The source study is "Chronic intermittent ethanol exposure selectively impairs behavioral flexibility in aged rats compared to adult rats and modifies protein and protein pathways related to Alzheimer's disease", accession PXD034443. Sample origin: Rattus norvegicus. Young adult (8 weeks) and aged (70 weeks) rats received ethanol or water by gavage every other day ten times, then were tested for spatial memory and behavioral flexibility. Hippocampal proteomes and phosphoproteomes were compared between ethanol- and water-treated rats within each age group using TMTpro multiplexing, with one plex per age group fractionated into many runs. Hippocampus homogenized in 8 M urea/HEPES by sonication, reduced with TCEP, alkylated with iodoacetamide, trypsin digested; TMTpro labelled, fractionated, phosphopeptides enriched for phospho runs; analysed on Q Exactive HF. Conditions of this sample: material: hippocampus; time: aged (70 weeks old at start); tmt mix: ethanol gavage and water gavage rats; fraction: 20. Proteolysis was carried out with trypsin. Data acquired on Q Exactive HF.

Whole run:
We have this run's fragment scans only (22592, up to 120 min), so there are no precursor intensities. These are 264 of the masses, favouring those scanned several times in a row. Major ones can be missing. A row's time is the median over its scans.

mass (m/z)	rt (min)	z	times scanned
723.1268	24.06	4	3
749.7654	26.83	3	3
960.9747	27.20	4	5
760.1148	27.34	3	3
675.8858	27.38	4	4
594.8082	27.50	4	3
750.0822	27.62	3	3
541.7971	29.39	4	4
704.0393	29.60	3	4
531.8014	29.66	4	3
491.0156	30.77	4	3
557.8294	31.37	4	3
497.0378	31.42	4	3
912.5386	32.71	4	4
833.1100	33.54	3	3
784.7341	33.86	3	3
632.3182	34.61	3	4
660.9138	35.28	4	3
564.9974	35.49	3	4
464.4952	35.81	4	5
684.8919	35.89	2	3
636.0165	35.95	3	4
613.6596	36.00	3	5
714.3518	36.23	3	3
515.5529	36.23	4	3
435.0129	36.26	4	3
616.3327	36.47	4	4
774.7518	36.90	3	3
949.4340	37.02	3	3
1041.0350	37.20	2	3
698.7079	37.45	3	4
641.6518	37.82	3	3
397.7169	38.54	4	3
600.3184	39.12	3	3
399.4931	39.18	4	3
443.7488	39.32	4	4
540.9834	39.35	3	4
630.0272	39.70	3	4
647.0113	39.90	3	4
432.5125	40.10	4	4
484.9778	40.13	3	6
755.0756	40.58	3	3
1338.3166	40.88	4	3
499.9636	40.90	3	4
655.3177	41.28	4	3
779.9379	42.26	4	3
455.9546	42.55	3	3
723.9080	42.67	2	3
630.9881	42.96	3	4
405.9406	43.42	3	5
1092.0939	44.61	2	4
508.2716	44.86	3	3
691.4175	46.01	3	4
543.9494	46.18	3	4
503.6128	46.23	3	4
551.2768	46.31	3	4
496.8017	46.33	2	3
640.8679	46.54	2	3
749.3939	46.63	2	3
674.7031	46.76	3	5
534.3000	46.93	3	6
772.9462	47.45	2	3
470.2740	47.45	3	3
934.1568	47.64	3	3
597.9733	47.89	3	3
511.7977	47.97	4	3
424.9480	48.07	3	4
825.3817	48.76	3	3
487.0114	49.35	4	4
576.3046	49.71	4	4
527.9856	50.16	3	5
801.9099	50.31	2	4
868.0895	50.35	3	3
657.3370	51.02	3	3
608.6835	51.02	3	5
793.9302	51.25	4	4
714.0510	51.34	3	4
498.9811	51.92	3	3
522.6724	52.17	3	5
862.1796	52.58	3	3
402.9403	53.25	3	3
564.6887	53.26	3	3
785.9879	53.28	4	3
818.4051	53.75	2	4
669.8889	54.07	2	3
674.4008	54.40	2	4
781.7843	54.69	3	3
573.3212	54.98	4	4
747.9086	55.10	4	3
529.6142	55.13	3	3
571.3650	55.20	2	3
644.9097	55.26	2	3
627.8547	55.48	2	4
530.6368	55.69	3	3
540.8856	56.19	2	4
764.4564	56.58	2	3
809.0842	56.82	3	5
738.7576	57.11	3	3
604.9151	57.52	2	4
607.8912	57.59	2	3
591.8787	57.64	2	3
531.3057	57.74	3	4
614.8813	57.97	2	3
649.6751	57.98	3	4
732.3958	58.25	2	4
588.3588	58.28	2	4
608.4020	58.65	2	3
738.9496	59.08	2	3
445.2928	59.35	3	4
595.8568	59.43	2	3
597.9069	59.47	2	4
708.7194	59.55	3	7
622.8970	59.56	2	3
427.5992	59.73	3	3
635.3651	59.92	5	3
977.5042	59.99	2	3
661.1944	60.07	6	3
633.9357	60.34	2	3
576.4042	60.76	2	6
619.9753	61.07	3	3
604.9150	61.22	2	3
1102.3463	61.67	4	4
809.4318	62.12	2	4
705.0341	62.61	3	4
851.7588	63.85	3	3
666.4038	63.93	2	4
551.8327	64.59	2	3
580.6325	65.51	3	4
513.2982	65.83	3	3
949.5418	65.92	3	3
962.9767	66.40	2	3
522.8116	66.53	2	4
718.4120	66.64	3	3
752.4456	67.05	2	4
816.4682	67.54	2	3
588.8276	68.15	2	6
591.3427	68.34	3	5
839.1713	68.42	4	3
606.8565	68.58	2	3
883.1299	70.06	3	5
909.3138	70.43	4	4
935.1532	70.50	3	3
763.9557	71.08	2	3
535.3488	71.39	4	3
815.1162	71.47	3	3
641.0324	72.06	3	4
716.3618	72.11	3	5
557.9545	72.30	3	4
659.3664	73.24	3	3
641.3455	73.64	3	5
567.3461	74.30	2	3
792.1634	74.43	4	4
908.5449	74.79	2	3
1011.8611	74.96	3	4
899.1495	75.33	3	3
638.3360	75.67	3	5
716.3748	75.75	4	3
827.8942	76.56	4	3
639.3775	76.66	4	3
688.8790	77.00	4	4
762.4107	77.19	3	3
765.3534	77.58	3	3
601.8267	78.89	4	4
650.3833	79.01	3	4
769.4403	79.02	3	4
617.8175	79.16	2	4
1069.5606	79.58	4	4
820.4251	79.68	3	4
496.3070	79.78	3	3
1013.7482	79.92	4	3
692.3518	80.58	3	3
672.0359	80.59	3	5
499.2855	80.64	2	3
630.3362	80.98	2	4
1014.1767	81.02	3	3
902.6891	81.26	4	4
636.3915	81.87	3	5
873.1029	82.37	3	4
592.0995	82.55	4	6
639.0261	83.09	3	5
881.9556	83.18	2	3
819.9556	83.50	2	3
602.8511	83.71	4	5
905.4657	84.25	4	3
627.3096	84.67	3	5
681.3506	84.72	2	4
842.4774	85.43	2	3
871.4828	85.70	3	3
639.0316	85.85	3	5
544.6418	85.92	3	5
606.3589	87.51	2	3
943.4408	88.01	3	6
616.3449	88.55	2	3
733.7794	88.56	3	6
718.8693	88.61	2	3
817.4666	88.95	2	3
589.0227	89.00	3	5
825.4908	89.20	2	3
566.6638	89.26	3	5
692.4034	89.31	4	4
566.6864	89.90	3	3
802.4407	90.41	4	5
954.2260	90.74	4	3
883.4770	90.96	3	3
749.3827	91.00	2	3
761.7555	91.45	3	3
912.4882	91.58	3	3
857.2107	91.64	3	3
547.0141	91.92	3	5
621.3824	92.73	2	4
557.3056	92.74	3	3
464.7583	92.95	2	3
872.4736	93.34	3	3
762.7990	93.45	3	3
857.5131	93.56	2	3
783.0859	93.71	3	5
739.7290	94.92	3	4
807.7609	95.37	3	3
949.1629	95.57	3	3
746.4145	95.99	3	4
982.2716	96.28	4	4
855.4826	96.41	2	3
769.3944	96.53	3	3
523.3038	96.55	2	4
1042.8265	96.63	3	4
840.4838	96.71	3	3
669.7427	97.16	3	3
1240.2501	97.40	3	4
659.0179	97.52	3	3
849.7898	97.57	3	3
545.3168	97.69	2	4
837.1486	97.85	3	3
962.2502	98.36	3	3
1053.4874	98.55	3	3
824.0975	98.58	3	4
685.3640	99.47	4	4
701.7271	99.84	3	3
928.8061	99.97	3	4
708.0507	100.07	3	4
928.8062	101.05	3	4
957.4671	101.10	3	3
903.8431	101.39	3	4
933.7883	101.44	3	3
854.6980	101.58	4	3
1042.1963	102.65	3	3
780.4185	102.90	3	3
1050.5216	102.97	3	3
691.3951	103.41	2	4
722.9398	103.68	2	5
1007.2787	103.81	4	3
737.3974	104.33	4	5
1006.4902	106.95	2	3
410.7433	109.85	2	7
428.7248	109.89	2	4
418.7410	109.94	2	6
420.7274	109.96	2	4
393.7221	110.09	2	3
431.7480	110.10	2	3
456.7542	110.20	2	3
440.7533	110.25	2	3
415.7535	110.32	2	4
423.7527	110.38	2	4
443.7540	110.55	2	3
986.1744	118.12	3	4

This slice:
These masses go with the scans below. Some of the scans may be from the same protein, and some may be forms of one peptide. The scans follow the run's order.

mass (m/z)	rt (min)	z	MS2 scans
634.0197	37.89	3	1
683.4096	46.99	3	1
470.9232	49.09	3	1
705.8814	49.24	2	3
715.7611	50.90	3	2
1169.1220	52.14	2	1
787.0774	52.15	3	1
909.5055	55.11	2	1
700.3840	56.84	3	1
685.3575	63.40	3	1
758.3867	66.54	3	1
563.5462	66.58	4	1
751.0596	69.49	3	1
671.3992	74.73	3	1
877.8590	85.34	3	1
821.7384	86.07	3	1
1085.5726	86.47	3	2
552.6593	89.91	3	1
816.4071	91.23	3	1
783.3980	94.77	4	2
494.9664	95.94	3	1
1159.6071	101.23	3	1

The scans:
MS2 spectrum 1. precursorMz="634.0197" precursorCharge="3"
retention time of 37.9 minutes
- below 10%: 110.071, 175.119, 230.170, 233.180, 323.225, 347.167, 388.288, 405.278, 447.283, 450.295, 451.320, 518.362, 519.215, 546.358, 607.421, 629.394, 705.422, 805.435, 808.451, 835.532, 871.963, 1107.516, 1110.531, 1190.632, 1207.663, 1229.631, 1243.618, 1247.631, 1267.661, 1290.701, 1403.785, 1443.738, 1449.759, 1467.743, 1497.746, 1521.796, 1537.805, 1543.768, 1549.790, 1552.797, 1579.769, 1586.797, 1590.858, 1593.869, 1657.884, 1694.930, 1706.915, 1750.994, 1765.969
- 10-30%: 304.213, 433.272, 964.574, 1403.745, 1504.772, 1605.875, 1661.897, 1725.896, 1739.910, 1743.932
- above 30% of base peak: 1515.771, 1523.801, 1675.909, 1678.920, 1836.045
Candidate peptides: {"(+304.21)-QLM(+15.99)QDELDRK(+304.21)": "90%"}
Source protein: Unconventional myosin-Va (Myo5a, Q9QYF3)
Interpreted peaks:
304.213: y2(2+)
964.574: y5
433.272: b1
546.358: b2
1229.631: b8-CH4SO
451.320: y1
1290.701: y8-CH4SO
1403.785: y9-CH4SO
405.278: a1
607.421: y2
705.422: y3-NH3
835.532: y4
518.362: a2
1207.663: y7
1190.632: y7-NH3
629.394: b3-CH4SO

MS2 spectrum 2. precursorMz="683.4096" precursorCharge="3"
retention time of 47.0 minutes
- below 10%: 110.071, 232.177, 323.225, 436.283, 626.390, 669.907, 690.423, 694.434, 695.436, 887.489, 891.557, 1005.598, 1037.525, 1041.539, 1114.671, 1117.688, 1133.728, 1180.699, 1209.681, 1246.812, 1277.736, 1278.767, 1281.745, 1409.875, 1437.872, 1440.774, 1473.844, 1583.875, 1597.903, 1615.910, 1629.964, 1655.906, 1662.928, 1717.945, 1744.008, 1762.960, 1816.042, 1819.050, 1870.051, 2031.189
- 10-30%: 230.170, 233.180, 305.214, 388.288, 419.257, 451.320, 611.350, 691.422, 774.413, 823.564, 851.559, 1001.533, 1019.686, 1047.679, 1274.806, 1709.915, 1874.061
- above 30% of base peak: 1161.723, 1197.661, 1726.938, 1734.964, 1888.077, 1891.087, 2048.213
Candidate peptides: {"(+304.21)-NK(+304.21)PVNLYC(+57.02)K(+304.21)": "99%"}
Source protein: Netrin receptor UNC5C (Unc5c, Q761X5)
Interpreted peaks:
2048.213: prec
1161.723: b5
1197.661: y7
774.413: y3
851.559: b2
611.350: y2
1274.806: b6
451.320: y1
305.214: cleaved tag
1047.679: b4
1001.533: y5
823.564: a2
1019.686: a4
419.257: b1
1246.812: a6
887.489: y4
1437.872: b7
1409.875: a7
1629.964: y8
1597.903: b8
1133.728: a5

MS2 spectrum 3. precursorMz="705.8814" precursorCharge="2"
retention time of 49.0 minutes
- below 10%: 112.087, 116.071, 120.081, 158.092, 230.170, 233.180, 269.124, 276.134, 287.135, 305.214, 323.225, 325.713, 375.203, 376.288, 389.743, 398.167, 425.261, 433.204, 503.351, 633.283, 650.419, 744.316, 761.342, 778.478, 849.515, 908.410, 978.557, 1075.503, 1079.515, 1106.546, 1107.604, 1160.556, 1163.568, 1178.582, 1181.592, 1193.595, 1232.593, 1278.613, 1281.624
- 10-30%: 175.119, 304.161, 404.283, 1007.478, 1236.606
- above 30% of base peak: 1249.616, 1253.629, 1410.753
Candidate peptides: {"(+304.21)-VVFQAEEER": "99%"}
Source protein: Unconventional myosin-Va (Myo5a, Q9QYF3)
Interpreted peaks:
1410.753: prec
175.119: y1
1007.478: y8
304.161: y2
404.283: b1
503.351: b2
908.410: y7
778.478: b4
650.419: b3
433.204: y3
376.288: a1
978.557: b6
849.515: b5
1107.604: b7
305.214: cleaved tag
633.283: y5
120.081: imm F
158.092: y1-NH3
761.342: y6
287.135: y2-NH3
112.087: imm R-NH3
744.316: y6-NH3
375.203: internal VFQ

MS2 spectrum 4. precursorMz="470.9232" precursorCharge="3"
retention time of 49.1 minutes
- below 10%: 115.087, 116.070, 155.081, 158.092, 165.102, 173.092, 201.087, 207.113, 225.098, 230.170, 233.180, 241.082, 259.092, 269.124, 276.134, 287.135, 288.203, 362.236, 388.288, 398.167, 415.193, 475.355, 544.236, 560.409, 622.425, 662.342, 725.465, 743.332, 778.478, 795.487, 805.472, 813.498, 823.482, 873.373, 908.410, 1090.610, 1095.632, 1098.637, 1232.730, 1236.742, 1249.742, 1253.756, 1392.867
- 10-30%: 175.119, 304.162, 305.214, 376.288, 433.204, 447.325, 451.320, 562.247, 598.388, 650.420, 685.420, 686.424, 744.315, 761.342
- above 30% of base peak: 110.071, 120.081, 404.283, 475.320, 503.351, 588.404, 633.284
The same neutral mass as scan 3, at another charge and at about the same time. Shared peaks include scan 3's b3, b4, y1, y2, y3, y5, y6 and y7.
Candidate peptides: {"(+304.21)-VVFQAEEER": "99%"}
Source protein: Unconventional myosin-Va (Myo5a, Q9QYF3)
Interpreted peaks:
120.081: imm F
503.351: b2
404.283: b1
633.284: y5
744.315: y6-NH3
650.420: b3
562.247: y4
376.288: a1
175.119: y1
304.162: y2
761.342: y6
305.214: cleaved tag
433.204: y3
743.332: y6-H2O
475.355: a2
622.425: a3
158.092: y1-NH3
276.134: internal FQ
908.410: y7
544.236: y4-H2O
241.082: internal EE-H2O
201.087: internal AE
173.092: internal AE-CO
287.135: y2-NH3
778.478: b4
415.193: y3-H2O
259.092: internal EE

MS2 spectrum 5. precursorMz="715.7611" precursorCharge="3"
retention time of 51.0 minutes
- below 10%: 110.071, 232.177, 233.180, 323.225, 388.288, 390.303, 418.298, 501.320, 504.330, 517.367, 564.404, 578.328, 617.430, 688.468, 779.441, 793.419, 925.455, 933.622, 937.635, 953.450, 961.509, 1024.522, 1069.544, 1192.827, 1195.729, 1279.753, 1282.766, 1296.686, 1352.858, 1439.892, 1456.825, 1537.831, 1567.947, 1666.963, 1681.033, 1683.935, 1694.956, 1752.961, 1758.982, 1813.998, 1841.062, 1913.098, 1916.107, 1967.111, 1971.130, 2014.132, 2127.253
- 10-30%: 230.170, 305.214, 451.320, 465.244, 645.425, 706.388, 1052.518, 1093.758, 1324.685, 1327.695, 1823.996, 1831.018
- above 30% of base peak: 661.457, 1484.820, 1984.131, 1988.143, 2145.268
Candidate peptides: {"(+304.21)-C(+57.02)LQSC(+57.02)VK(+304.21)PLK(+304.21)": "99%"}
Source protein: Glutaminase kidney isoform, mitochondrial (Gls, P13264)
Interpreted peaks:
2145.268: prec
661.457: y3
1484.820: b7
451.320: y1
305.214: cleaved tag
706.388: b3
1093.758: y4
1052.518: b6
465.244: b1
953.450: b5
1456.825: a7
578.328: b2
1439.892: y7
793.419: b4
1694.956: b9
1681.033: y9
1567.947: y8
1352.858: y6
564.404: y2
1024.522: a6
925.455: a5
779.441: internal SC(+57.02)VK(+304.21)
1192.827: y5
1666.963: a9

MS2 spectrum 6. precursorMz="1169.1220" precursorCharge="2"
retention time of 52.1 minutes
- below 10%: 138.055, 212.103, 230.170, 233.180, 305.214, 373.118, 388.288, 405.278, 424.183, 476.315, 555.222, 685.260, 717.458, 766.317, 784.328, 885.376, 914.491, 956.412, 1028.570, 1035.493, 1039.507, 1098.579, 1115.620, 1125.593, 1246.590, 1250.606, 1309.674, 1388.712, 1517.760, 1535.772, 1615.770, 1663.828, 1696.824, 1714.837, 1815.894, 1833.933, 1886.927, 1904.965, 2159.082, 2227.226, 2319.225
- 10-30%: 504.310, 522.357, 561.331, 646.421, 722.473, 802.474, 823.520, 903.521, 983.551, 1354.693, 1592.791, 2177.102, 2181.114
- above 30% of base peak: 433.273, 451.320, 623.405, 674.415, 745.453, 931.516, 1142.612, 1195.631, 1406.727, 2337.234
Candidate peptides: {"(+304.21)-QAGLAGEPNPDC(+57.02)TVTAK(+304.21)": "99%"}
Source protein: Adenosine 5'-monophosphoramidase HINT3 (Hint3, Q8K3P7)
Interpreted peaks:
931.516: b7
2337.234: prec
1406.727: y10
1195.631: y8
623.405: y3
745.453: b5
674.415: b4
1142.612: b9
433.273: b1
451.320: y1
983.551: y6
522.357: y2
802.474: b6
561.331: b3
504.310: b2
903.521: a7
646.421: a4
722.473: y4
1592.791: y12
1354.693: b11
823.520: y5
305.214: cleaved tag
1663.828: y13
405.278: a1
1388.712: y10-H2O
1309.674: y9
1904.965: y16
1833.933: y15
1098.579: y7
1714.837: b14
1615.770: b13
212.103: internal PN
1886.927: b16
1815.894: b15
717.458: a5
1028.570: b8
1535.772: y11
424.183: internal PNPD
476.315: a2
373.118: internal PDC(+57.02)
685.260: internal PNPDC(+57.02)T
914.491: b7-NH3
1125.593: b9-NH3
1696.824: b14-H2O
1517.760: y11-H2O

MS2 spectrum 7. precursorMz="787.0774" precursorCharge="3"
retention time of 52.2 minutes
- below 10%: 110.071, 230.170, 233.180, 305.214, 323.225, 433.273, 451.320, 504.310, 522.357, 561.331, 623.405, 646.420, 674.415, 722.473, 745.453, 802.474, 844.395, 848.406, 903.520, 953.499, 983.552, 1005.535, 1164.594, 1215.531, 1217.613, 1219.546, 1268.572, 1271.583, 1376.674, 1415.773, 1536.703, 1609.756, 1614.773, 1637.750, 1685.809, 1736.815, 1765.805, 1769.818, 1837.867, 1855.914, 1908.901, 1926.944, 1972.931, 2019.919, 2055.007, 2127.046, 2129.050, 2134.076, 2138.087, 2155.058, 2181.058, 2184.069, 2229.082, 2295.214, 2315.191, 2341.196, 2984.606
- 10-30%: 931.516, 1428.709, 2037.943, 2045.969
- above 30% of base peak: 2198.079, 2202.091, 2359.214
Compared with scan 6, the neutral mass is about 21.98 Da heavier. Shared peaks include scan 6's b5, b6, b7, y1, y2, y3, y4 and y6. Moved by the same mass: scan 6's b11 to 1376.674, b13 to 1637.750, b14 to 1736.815, b15 to 1837.867, b16 to 1908.901.
Candidate peptides: {"(+304.21)-QAGLAGEPNPDC(+57.02)TVTAK(+304.21) with a sodium ion in place of a proton (+21.982 Da); the site is not settled": "90%"}
Source protein: Adenosine 5'-monophosphoramidase HINT3 (Hint3, Q8K3P7)
Interpreted peaks:
2359.214: prec
1428.709: y10
931.516: b7
1376.674: b11
1926.944: y16
433.273: b1
623.405: y3
451.320: y1
674.415: b4
1855.914: y15
305.214: cleaved tag
983.552: y6
1637.750: b13
522.357: y2
1837.867: b15
745.453: b5
1736.815: b14
1685.809: y13
1614.773: y12
561.331: b3
1217.613: y8
1908.901: b16
1609.756: a13
504.310: b2
1536.703: b12
802.474: b6
722.473: y4
646.420: a4
903.520: a7

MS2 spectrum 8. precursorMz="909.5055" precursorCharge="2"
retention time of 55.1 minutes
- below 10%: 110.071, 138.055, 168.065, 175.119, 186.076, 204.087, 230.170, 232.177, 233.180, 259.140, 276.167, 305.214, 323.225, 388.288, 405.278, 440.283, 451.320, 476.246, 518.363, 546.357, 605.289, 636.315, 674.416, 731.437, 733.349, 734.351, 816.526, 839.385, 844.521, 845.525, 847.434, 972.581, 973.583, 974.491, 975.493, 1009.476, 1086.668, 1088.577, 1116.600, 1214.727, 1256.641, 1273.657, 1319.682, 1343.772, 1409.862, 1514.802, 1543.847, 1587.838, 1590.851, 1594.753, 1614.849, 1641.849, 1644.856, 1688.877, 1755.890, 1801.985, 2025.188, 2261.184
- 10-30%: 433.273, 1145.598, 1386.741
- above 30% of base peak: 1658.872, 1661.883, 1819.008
Candidate peptides: {"(+304.21)-QLQGIQIQEAETR": "90%"}
Source protein: Rab GTPase-binding effector protein 1 (Rabep1, O35550)
Interpreted peaks:
433.273: b1
276.167: y2
674.416: b3
731.437: b4
175.119: y1
476.246: y4
546.357: b2
305.214: cleaved tag
844.521: b5
405.278: a1
816.526: a5
972.581: b6
518.363: a2
605.289: y5
974.491: y8
259.140: y2-NH3
733.349: y6

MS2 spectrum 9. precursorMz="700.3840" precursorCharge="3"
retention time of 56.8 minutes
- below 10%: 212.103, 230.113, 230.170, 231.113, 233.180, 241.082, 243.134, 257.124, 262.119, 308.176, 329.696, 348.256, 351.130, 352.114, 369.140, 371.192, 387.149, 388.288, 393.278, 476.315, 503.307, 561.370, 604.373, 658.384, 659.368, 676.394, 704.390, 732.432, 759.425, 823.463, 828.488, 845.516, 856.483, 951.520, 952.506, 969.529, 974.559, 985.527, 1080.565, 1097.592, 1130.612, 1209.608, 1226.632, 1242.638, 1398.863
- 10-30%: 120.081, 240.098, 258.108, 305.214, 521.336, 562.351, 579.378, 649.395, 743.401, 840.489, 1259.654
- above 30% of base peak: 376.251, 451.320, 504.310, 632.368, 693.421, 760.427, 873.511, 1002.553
Candidate peptides: {"(+304.21)-AQQQLEQEFNQK(+304.21)": "99%"}
Source protein: Rab GTPase-binding effector protein 1 (Rabep1, O35550)
Interpreted peaks:
760.427: b4
632.368: b3
504.310: b2
873.511: b5
451.320: y1
1002.553: b6
376.251: b1
693.421: y3
240.098: internal EQ-H2O
840.489: y4
579.378: y2
120.081: imm F
258.108: internal EQ
1259.654: b8
305.214: cleaved tag
743.401: b4-NH3
562.351: y2-NH3
969.529: y5
676.394: y3-NH3
732.432: a4
823.463: y4-NH3
1130.612: b7
604.373: a3
243.134: internal LE
845.516: a5
1080.565: y6-NH3
1242.638: b8-NH3
257.124: internal QQ
856.483: b5-NH3
1097.592: y6
952.506: y5-NH3
369.140: internal EQE-H2O
371.192: internal QLE
230.113: internal EQ-CO
387.149: internal EQE
985.527: b6-NH3
262.119: internal FN
476.315: a2
561.370: y2-H2O
951.520: y5-H2O
974.559: a6
1226.632: y7
348.256: a1
1209.608: y7-NH3

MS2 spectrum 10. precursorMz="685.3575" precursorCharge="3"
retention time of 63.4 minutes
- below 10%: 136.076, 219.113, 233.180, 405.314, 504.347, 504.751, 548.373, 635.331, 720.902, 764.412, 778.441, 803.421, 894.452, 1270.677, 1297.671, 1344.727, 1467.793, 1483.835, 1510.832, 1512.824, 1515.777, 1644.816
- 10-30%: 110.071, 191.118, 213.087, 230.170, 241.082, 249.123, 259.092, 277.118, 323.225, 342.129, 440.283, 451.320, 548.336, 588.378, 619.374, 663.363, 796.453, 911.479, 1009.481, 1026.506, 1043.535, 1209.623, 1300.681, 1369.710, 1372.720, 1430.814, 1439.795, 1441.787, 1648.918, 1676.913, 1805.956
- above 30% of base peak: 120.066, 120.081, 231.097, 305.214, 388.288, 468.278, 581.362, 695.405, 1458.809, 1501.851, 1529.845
Candidate peptides: {"(+304.21)-YLNTDDK(+304.21)AFEET": "99%"}
Source protein: N-acyl-phosphatidylethanolamine-hydrolyzing phospholipase D (Napepld, Q769K2)
Interpreted peaks:
120.081: imm F
1529.845: b8
1458.809: b7
468.278: b1
581.362: b2
695.405: b3
305.214: cleaved tag
231.097: y2-H2O
1501.851: a8
120.066: y1
1026.506: b6
277.118: internal FE
1441.787: b7-NH3
1676.913: b9
1648.918: a9
1430.814: a7
663.363: internal DDK(+304.21)
440.283: a1
548.336: internal DK(+304.21)
249.123: internal FE-CO
911.479: b5
191.118: internal AF-CO
1009.481: b6-NH3
241.082: internal EE-H2O
259.092: internal EE
1805.956: b10
796.453: b4
619.374: internal DK(+304.21)A
136.076: imm Y
219.113: internal AF
764.412: internal TDDK(+304.21)
1512.824: b8-NH3
504.347: internal K(+304.21)A
778.441: b4-H2O
894.452: b5-NH3
720.902: b7-H2O(2+)

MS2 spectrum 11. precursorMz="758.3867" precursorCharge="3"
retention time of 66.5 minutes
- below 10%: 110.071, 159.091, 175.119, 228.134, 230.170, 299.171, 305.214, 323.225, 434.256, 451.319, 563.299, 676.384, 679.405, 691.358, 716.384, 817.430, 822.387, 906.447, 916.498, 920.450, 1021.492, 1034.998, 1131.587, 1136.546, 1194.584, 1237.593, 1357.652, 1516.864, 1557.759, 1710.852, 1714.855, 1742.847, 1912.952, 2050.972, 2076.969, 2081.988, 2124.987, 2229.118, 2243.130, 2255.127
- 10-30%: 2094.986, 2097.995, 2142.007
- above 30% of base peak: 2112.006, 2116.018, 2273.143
Candidate peptides: no confident match

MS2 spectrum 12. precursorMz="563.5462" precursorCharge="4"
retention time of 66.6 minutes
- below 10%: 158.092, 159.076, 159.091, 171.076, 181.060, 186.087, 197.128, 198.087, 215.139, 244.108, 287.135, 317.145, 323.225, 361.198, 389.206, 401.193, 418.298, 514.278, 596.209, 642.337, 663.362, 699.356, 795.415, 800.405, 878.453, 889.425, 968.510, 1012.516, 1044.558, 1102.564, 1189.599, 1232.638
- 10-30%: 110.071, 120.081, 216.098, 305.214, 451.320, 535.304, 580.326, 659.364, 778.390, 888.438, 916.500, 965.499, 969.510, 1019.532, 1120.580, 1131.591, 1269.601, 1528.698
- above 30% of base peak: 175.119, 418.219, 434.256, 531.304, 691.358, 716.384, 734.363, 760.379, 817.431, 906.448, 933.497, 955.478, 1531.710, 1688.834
Candidate peptides: {"(+304.21)-EEQSQITSQVTGQIGWR": "99%"}
Source protein: AP-2 complex subunit mu (Ap2m1, P84092)
Interpreted peaks:
817.431: y7
716.384: y6
691.358: b3
906.448: b5
418.219: y3
434.256: b1
531.304: y4
175.119: y1
760.379: b4-H2O
916.500: y8
778.390: b4
216.098: internal QS
1019.532: b6
888.438: b5-H2O
659.364: y5
305.214: cleaved tag
1120.580: b7
535.304: a2
1131.591: y10
1102.564: b7-H2O
699.356: y6-NH3
1232.638: y11
197.128: internal IT-H2O
889.425: b5-NH3
198.087: internal QS-H2O
158.092: y1-NH3
642.337: y5-NH3
287.135: internal TGQ
215.139: internal IT
159.091: imm W
800.405: y7-NH3
186.087: internal GQ
514.278: y4-NH3
663.362: a3
244.108: internal GW
1189.599: b8-H2O
878.453: a5
317.145: internal TSQ
1044.558: y9
401.193: y3-NH3
159.076: internal TG
361.198: y2

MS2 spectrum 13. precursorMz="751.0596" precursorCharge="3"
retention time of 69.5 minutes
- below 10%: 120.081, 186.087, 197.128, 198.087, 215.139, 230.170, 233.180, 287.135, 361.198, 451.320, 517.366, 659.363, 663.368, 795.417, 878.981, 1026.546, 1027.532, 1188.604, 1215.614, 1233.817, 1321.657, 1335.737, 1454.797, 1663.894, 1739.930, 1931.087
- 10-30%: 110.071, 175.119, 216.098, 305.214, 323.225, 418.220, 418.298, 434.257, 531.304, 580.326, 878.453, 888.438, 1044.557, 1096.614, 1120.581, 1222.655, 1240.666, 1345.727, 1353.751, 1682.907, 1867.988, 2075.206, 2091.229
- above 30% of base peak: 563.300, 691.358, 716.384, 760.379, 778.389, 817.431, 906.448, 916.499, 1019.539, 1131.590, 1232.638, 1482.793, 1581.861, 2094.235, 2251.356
Same neutral mass as scan 12, at another charge, but 3 min later. The peaks in common include scan 12's y4, y5, y6, y7, y8, y9, y10 and y11.
Candidate peptides: {"(+304.21)-EEQSQITSQVTGQIGWR": "99%"}
Source protein: AP-2 complex subunit mu (Ap2m1, P84092)
Interpreted peaks:
817.431: y7
906.448: b5
691.358: b3
916.499: y8
1019.539: b6
1232.638: y11
1131.590: y10
716.384: y6
778.389: b4
563.300: b2
760.379: b4-H2O
888.438: b5-H2O
1120.581: b7
1044.557: y9
434.257: b1
175.119: y1
418.220: y3
216.098: internal QS
1345.727: y12
305.214: cleaved tag
531.304: y4
878.453: a5
1027.532: y9-NH3
287.135: internal TGQ
197.128: internal IT-H2O
1026.546: y9-H2O
663.368: a3
361.198: y2
659.363: y5
1215.614: y11-NH3
186.087: internal GQ
215.139: internal IT
198.087: internal QS-H2O

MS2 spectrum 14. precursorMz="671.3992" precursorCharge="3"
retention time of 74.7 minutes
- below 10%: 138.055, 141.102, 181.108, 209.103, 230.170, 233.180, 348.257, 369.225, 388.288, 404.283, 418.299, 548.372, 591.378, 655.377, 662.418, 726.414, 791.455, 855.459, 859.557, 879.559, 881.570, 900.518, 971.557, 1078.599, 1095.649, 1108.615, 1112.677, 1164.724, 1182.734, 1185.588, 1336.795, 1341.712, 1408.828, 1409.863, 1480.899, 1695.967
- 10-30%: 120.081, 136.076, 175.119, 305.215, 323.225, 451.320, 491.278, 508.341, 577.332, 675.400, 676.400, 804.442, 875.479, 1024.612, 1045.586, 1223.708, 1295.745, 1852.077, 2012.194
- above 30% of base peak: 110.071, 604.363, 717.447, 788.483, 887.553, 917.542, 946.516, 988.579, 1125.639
Candidate peptides: {"(+304.21)-GELLAVHAQIVSTLTR": "99%"}
Source protein: Vacuolar fusion protein MON1 homolog (Mon1b, A0A8I6G3S1)
Interpreted peaks:
788.483: b5
110.071: imm H
988.579: y9
887.553: b6
1125.639: y10
917.542: y8
717.447: b4
604.363: b3
2012.194: prec
676.400: y6
1223.708: b9
175.119: y1
1024.612: b7
577.332: y5
305.215: cleaved tag
1295.745: y12
491.278: b2
209.103: internal HA
1095.649: b8
1108.615: y10-NH3
900.518: y8-NH3
1408.828: y13
1336.795: b10
971.557: y9-NH3
181.108: internal HA-CO
859.557: a6

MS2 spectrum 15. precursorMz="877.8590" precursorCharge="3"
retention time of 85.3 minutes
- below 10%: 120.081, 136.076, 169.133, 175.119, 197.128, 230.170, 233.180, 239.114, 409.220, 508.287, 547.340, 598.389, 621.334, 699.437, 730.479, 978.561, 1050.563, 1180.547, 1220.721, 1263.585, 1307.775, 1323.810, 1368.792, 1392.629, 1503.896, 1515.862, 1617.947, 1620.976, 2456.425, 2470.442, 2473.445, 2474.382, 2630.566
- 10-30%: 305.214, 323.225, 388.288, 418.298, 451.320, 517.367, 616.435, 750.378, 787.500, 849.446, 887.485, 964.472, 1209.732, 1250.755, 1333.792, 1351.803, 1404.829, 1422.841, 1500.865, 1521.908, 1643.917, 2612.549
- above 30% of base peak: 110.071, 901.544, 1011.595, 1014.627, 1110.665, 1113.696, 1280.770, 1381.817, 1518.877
Candidate peptides: {"(+304.21)-LVVNGNLVHTAVVPQLQLVASR": "99%"}
Source protein: GTPase activating Rap/RanGAP domain-like 3 (Garnl3, A0A8I5ZUD1)
Interpreted peaks:
1011.595: y9
110.071: imm H
1014.627: b7
1381.817: y13
901.544: b6
1113.696: b8
1280.770: y12
1518.877: y14
1110.665: y10
1209.732: y11
1404.829: b11-H2O
1250.755: b9
1351.803: b10
1422.841: b11
1521.908: b12
616.435: b3
517.367: b2
1333.792: b10-H2O
1500.865: y14-H2O
305.214: cleaved tag
787.500: b5
418.298: b1
1620.976: b13
169.133: internal VP-CO
730.479: b4
1220.721: b21-NH3(2+)
239.114: internal HT
409.220: internal VHTA
175.119: y1
1503.896: b12-H2O
1617.947: y15
197.128: internal VP
1323.810: a10

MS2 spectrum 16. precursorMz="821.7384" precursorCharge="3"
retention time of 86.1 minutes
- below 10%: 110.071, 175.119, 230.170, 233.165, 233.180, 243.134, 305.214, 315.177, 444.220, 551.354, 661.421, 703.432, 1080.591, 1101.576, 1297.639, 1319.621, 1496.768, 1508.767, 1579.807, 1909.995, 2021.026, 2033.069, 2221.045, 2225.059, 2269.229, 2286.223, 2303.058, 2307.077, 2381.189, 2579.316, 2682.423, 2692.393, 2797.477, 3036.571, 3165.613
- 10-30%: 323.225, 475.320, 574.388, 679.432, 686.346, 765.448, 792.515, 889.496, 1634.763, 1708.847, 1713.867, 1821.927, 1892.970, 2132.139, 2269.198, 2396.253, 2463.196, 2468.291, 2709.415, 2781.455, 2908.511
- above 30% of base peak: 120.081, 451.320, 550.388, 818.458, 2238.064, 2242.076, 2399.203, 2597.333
Candidate peptides: not identified

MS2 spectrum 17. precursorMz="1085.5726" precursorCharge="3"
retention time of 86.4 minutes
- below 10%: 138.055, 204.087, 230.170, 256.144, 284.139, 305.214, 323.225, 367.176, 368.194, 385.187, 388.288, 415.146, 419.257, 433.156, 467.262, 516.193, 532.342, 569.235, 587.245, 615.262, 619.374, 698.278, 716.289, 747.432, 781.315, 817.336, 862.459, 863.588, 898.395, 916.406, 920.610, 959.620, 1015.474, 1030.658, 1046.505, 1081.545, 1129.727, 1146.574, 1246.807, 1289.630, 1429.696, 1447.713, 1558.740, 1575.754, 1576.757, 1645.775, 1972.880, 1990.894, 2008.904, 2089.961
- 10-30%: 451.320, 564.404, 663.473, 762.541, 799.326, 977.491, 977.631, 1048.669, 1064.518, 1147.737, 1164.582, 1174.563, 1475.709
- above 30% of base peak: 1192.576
Candidate peptides: unassigned

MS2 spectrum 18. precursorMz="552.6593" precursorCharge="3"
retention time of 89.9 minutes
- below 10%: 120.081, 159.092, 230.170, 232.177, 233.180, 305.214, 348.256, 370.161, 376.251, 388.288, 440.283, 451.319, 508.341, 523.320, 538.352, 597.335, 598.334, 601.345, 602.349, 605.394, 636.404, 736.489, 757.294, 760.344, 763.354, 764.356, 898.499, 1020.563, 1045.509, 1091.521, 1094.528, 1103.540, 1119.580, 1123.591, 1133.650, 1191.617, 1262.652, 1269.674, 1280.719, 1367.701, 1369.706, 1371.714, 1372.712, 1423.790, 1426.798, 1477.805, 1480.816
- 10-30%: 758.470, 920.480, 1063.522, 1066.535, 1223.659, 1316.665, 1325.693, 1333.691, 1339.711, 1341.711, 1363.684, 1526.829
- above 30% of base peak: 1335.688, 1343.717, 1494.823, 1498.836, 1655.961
Candidate peptides: {"(+304.21)-AFLFDVVSK(+304.21) and a sodium ion in place of a proton (+21.982 Da), position not fixed by the fragments": "40%", "another sequence or form": "60%"}
Source protein: Ras-related GTP-binding protein (Rragd, A0A9K3Y831), if the peptide is right
Interpreted peaks:
1655.961: prec
920.480: b5
451.319: y1
305.214: cleaved tag
120.081: imm F
376.251: b1
348.256: a1
736.489: y4
1280.719: y8
523.320: b2
538.352: y2
1020.563: y6
636.404: b3
1133.650: y7

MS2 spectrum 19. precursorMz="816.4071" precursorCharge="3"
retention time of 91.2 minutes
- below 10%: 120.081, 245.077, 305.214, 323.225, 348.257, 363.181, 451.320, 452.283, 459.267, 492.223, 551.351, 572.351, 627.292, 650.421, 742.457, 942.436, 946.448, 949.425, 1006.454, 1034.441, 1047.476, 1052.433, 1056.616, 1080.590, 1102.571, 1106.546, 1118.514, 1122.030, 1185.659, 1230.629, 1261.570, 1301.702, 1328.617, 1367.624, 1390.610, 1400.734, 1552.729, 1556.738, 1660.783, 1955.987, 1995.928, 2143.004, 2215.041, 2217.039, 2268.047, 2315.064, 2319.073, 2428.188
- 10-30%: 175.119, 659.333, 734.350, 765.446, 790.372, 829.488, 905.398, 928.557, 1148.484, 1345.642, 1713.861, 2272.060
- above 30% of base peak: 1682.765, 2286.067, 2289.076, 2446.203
Candidate peptides: {"(+304.21)-FVVDLSDQVAPTDIEEGMR with a sodium ion in place of a proton (+21.982 Da); the site is not settled": "90%"}
Source protein: 26S proteasome regulatory subunit 7 (Psmc2, Q63347)
Interpreted peaks:
1682.765: y15
734.350: y6
765.446: b4
175.119: y1
1713.861: b13
1345.642: y12
363.181: y3
1047.476: y9
492.223: y4
1102.571: b7
1230.629: b8
1995.928: y18
1118.514: y10
452.283: b1
1400.734: b10
551.351: b2
1955.987: b15
1328.617: y12-NH3
305.214: cleaved tag
120.081: imm F
650.421: b3

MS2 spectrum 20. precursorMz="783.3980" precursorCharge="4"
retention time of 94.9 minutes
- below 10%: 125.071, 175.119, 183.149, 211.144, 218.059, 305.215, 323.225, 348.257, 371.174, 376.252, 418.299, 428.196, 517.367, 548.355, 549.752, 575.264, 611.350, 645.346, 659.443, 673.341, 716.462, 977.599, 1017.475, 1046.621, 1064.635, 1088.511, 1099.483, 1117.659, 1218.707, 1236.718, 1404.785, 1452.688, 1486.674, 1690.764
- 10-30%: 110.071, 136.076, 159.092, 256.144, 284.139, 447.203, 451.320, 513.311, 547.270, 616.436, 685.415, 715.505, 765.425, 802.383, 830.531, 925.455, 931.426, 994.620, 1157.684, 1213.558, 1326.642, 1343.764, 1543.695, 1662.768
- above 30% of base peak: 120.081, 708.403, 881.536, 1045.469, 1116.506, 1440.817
Candidate peptides: {"(+304.21)-AHC(+57.02)EENAPLC(+57.02)GFPWYLPVHFLIR": "99%"}
Source protein: Endoplasmic reticulum metallopeptidase 1 (Ermp1, Q6UPR8)
Interpreted peaks:
1116.506: b7
881.536: y7
1440.817: y11
1045.469: b6
120.081: imm F
1157.684: y9
994.620: y8
1543.695: b11
284.139: internal PW
931.426: b5
136.076: imm Y
159.092: imm W
685.415: y5
513.311: b2
1326.642: b9
256.144: internal PW-CO
802.383: b4
1213.558: b8
1662.768: a12
110.071: imm H
1343.764: y10
447.203: internal PWY
1690.764: b12
1088.511: a7
977.599: y8-NH3
348.257: a1
183.149: internal PL-CO
376.252: b1
1486.674: b10
175.119: y1
645.346: a3
1017.475: a6
428.196: internal PLC(+57.02)G
1099.483: b7-NH3
548.355: y4
371.174: internal PLC(+57.02)
575.264: internal PLC(+57.02)GF
673.341: b3
305.215: cleaved tag
549.752: b7-H2O(2+)
218.059: internal C(+57.02)G
211.144: internal PL

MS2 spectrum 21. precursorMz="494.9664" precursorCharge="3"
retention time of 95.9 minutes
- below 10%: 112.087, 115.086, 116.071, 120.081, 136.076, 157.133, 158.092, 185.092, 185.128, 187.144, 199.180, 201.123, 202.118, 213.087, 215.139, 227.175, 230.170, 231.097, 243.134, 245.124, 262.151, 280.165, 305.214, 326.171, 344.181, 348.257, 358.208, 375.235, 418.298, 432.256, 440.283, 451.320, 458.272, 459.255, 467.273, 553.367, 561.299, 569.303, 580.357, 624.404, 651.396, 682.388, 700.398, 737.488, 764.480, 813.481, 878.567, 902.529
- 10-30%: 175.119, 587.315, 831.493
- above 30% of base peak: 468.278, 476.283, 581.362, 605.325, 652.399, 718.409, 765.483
Candidate peptides: {"(+304.21)-YLALLETLSR": "99%"}
Source protein: Solute carrier family 12 member 9 (Slc12a9, Q66HR0)
Interpreted peaks:
652.399: b3
605.325: y5
581.362: b2
718.409: y6
765.483: b4
468.278: b1
476.283: y4
587.315: y5-H2O
175.119: y1
831.493: y7
262.151: y2
440.283: a1
245.124: y2-NH3
375.235: y3
700.398: y6-H2O
624.404: a3
215.139: internal TL
243.134: internal LE
737.488: a4
199.180: internal LL-CO
553.367: a2
158.092: y1-NH3
305.214: cleaved tag
902.529: y8
326.171: internal LET-H2O
187.144: internal TL-CO
344.181: internal LET
358.208: y3-NH3
213.087: internal ET-H2O
458.272: y4-H2O
878.567: b5
227.175: internal LL
813.481: y7-H2O
231.097: internal ET
157.133: internal LA-CO
459.255: y4-NH3
112.087: imm R-NH3
136.076: imm Y
201.123: internal LS
185.128: internal LA

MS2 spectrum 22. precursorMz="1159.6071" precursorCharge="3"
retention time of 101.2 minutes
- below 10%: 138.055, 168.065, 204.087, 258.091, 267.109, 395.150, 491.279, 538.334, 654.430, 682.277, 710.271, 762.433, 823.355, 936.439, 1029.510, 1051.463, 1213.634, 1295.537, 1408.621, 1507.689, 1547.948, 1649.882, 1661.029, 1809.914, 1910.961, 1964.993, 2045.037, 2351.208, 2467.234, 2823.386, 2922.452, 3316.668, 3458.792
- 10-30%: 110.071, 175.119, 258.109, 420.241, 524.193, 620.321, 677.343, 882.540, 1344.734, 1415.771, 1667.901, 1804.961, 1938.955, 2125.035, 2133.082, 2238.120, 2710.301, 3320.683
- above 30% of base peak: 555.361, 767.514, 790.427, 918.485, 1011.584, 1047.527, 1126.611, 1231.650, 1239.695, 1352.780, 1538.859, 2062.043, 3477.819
Candidate peptides: {"(+304.21)-DAEGLQELALAPC(+57.02)HEWLLDEDLVPVLAR": "99%"}
Source protein: F-box/LRR-repeat protein 15 (Fbxl15, D4ABB4)
Interpreted peaks:
1047.527: b7
790.427: b5
1231.650: b9
2062.043: y17
1239.695: y11
555.361: y5
1538.859: y13
918.485: b6
767.514: y7
1011.584: y9
1352.780: y12
1126.611: y10
1415.771: b11
1344.734: b10
677.343: b4
1938.955: b15
1667.901: y14
2133.082: y18
1804.961: y15
620.321: b3
110.071: imm H
2125.035: b16
524.193: internal PC(+57.02)HE
258.109: internal QE
2710.301: b21
882.540: y8
2238.120: b17
420.241: b1
175.119: y1
823.355: internal PC(+57.02)HEWL
710.271: internal PC(+57.02)HEW
654.430: y6
1910.961: a15
1964.993: y16
395.150: internal PC(+57.02)H
2823.386: b22
1809.914: b14
538.334: y5-NH3
2351.208: b18
762.433: a5
267.109: internal HE
491.279: b2
2922.452: b23
1213.634: b9-H2O
258.091: internal PC(+57.02)
1649.882: y14-H2O
1029.510: b7-H2O

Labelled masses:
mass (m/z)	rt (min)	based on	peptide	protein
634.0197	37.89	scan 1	(+304.21)-QLM(+15.99)QDELDRK(+304.21)	Myo5a
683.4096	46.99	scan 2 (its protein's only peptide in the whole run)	(+304.21)-NK(+304.21)PVNLYC(+57.02)K(+304.21)	Unc5c (rests on one peptide)
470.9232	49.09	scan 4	(+304.21)-VVFQAEEER	Myo5a
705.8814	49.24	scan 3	(+304.21)-VVFQAEEER	Myo5a
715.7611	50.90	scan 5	(+304.21)-C(+57.02)LQSC(+57.02)VK(+304.21)PLK(+304.21)	Gls
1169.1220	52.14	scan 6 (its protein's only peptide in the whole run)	(+304.21)-QAGLAGEPNPDC(+57.02)TVTAK(+304.21)	Hint3 (rests on one peptide)
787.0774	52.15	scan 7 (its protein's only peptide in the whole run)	(+304.21)-QAGLAGEPNPDC(+57.02)TVTAK(+304.21) plus a sodium ion in place of a proton (+21.982 Da), site not determined	Hint3 (rests on one peptide)
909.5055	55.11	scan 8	(+304.21)-QLQGIQIQEAETR	Rabep1
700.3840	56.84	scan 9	(+304.21)-AQQQLEQEFNQK(+304.21)	Rabep1
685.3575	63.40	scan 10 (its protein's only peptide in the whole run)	(+304.21)-YLNTDDK(+304.21)AFEET	Napepld (rests on one peptide)
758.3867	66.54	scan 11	unknown	-
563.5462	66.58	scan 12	(+304.21)-EEQSQITSQVTGQIGWR	Ap2m1
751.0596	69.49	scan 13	(+304.21)-EEQSQITSQVTGQIGWR	Ap2m1
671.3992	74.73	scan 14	(+304.21)-GELLAVHAQIVSTLTR	Mon1b
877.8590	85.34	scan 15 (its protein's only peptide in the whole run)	(+304.21)-LVVNGNLVHTAVVPQLQLVASR	Garnl3 (rests on one peptide)
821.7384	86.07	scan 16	unknown	-
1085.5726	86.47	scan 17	unknown	-
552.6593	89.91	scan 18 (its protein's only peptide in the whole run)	(+304.21)-AFLFDVVSK(+304.21), carrying a sodium ion in place of a proton (+21.982 Da) at an undetermined site (only a guess)	Rragd, if the peptide is right (rests on one peptide)
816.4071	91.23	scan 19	(+304.21)-FVVDLSDQVAPTDIEEGMR plus a sodium ion in place of a proton (+21.982 Da), site not determined	Psmc2
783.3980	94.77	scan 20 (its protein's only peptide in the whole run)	(+304.21)-AHC(+57.02)EENAPLC(+57.02)GFPWYLPVHFLIR	Ermp1 (rests on one peptide)
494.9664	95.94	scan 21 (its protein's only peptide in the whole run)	(+304.21)-YLALLETLSR	Slc12a9 (rests on one peptide)
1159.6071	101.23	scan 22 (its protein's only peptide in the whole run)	(+304.21)-DAEGLQELALAPC(+57.02)HEWLLDEDLVPVLAR	Fbxl15 (rests on one peptide)

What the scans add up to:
- Scans 1, 3 and 4: 2 peptides of Unconventional myosin-Va (Myo5a, Q9QYF3). These scans cover residues 249-257 and 1170-1179 of its 1828 residues.
- Scans 8 and 9: 2 peptides of Rab GTPase-binding effector protein 1 (Rabep1, O35550). These scans cover residues 31-42 and 542-554 of its 862 residues.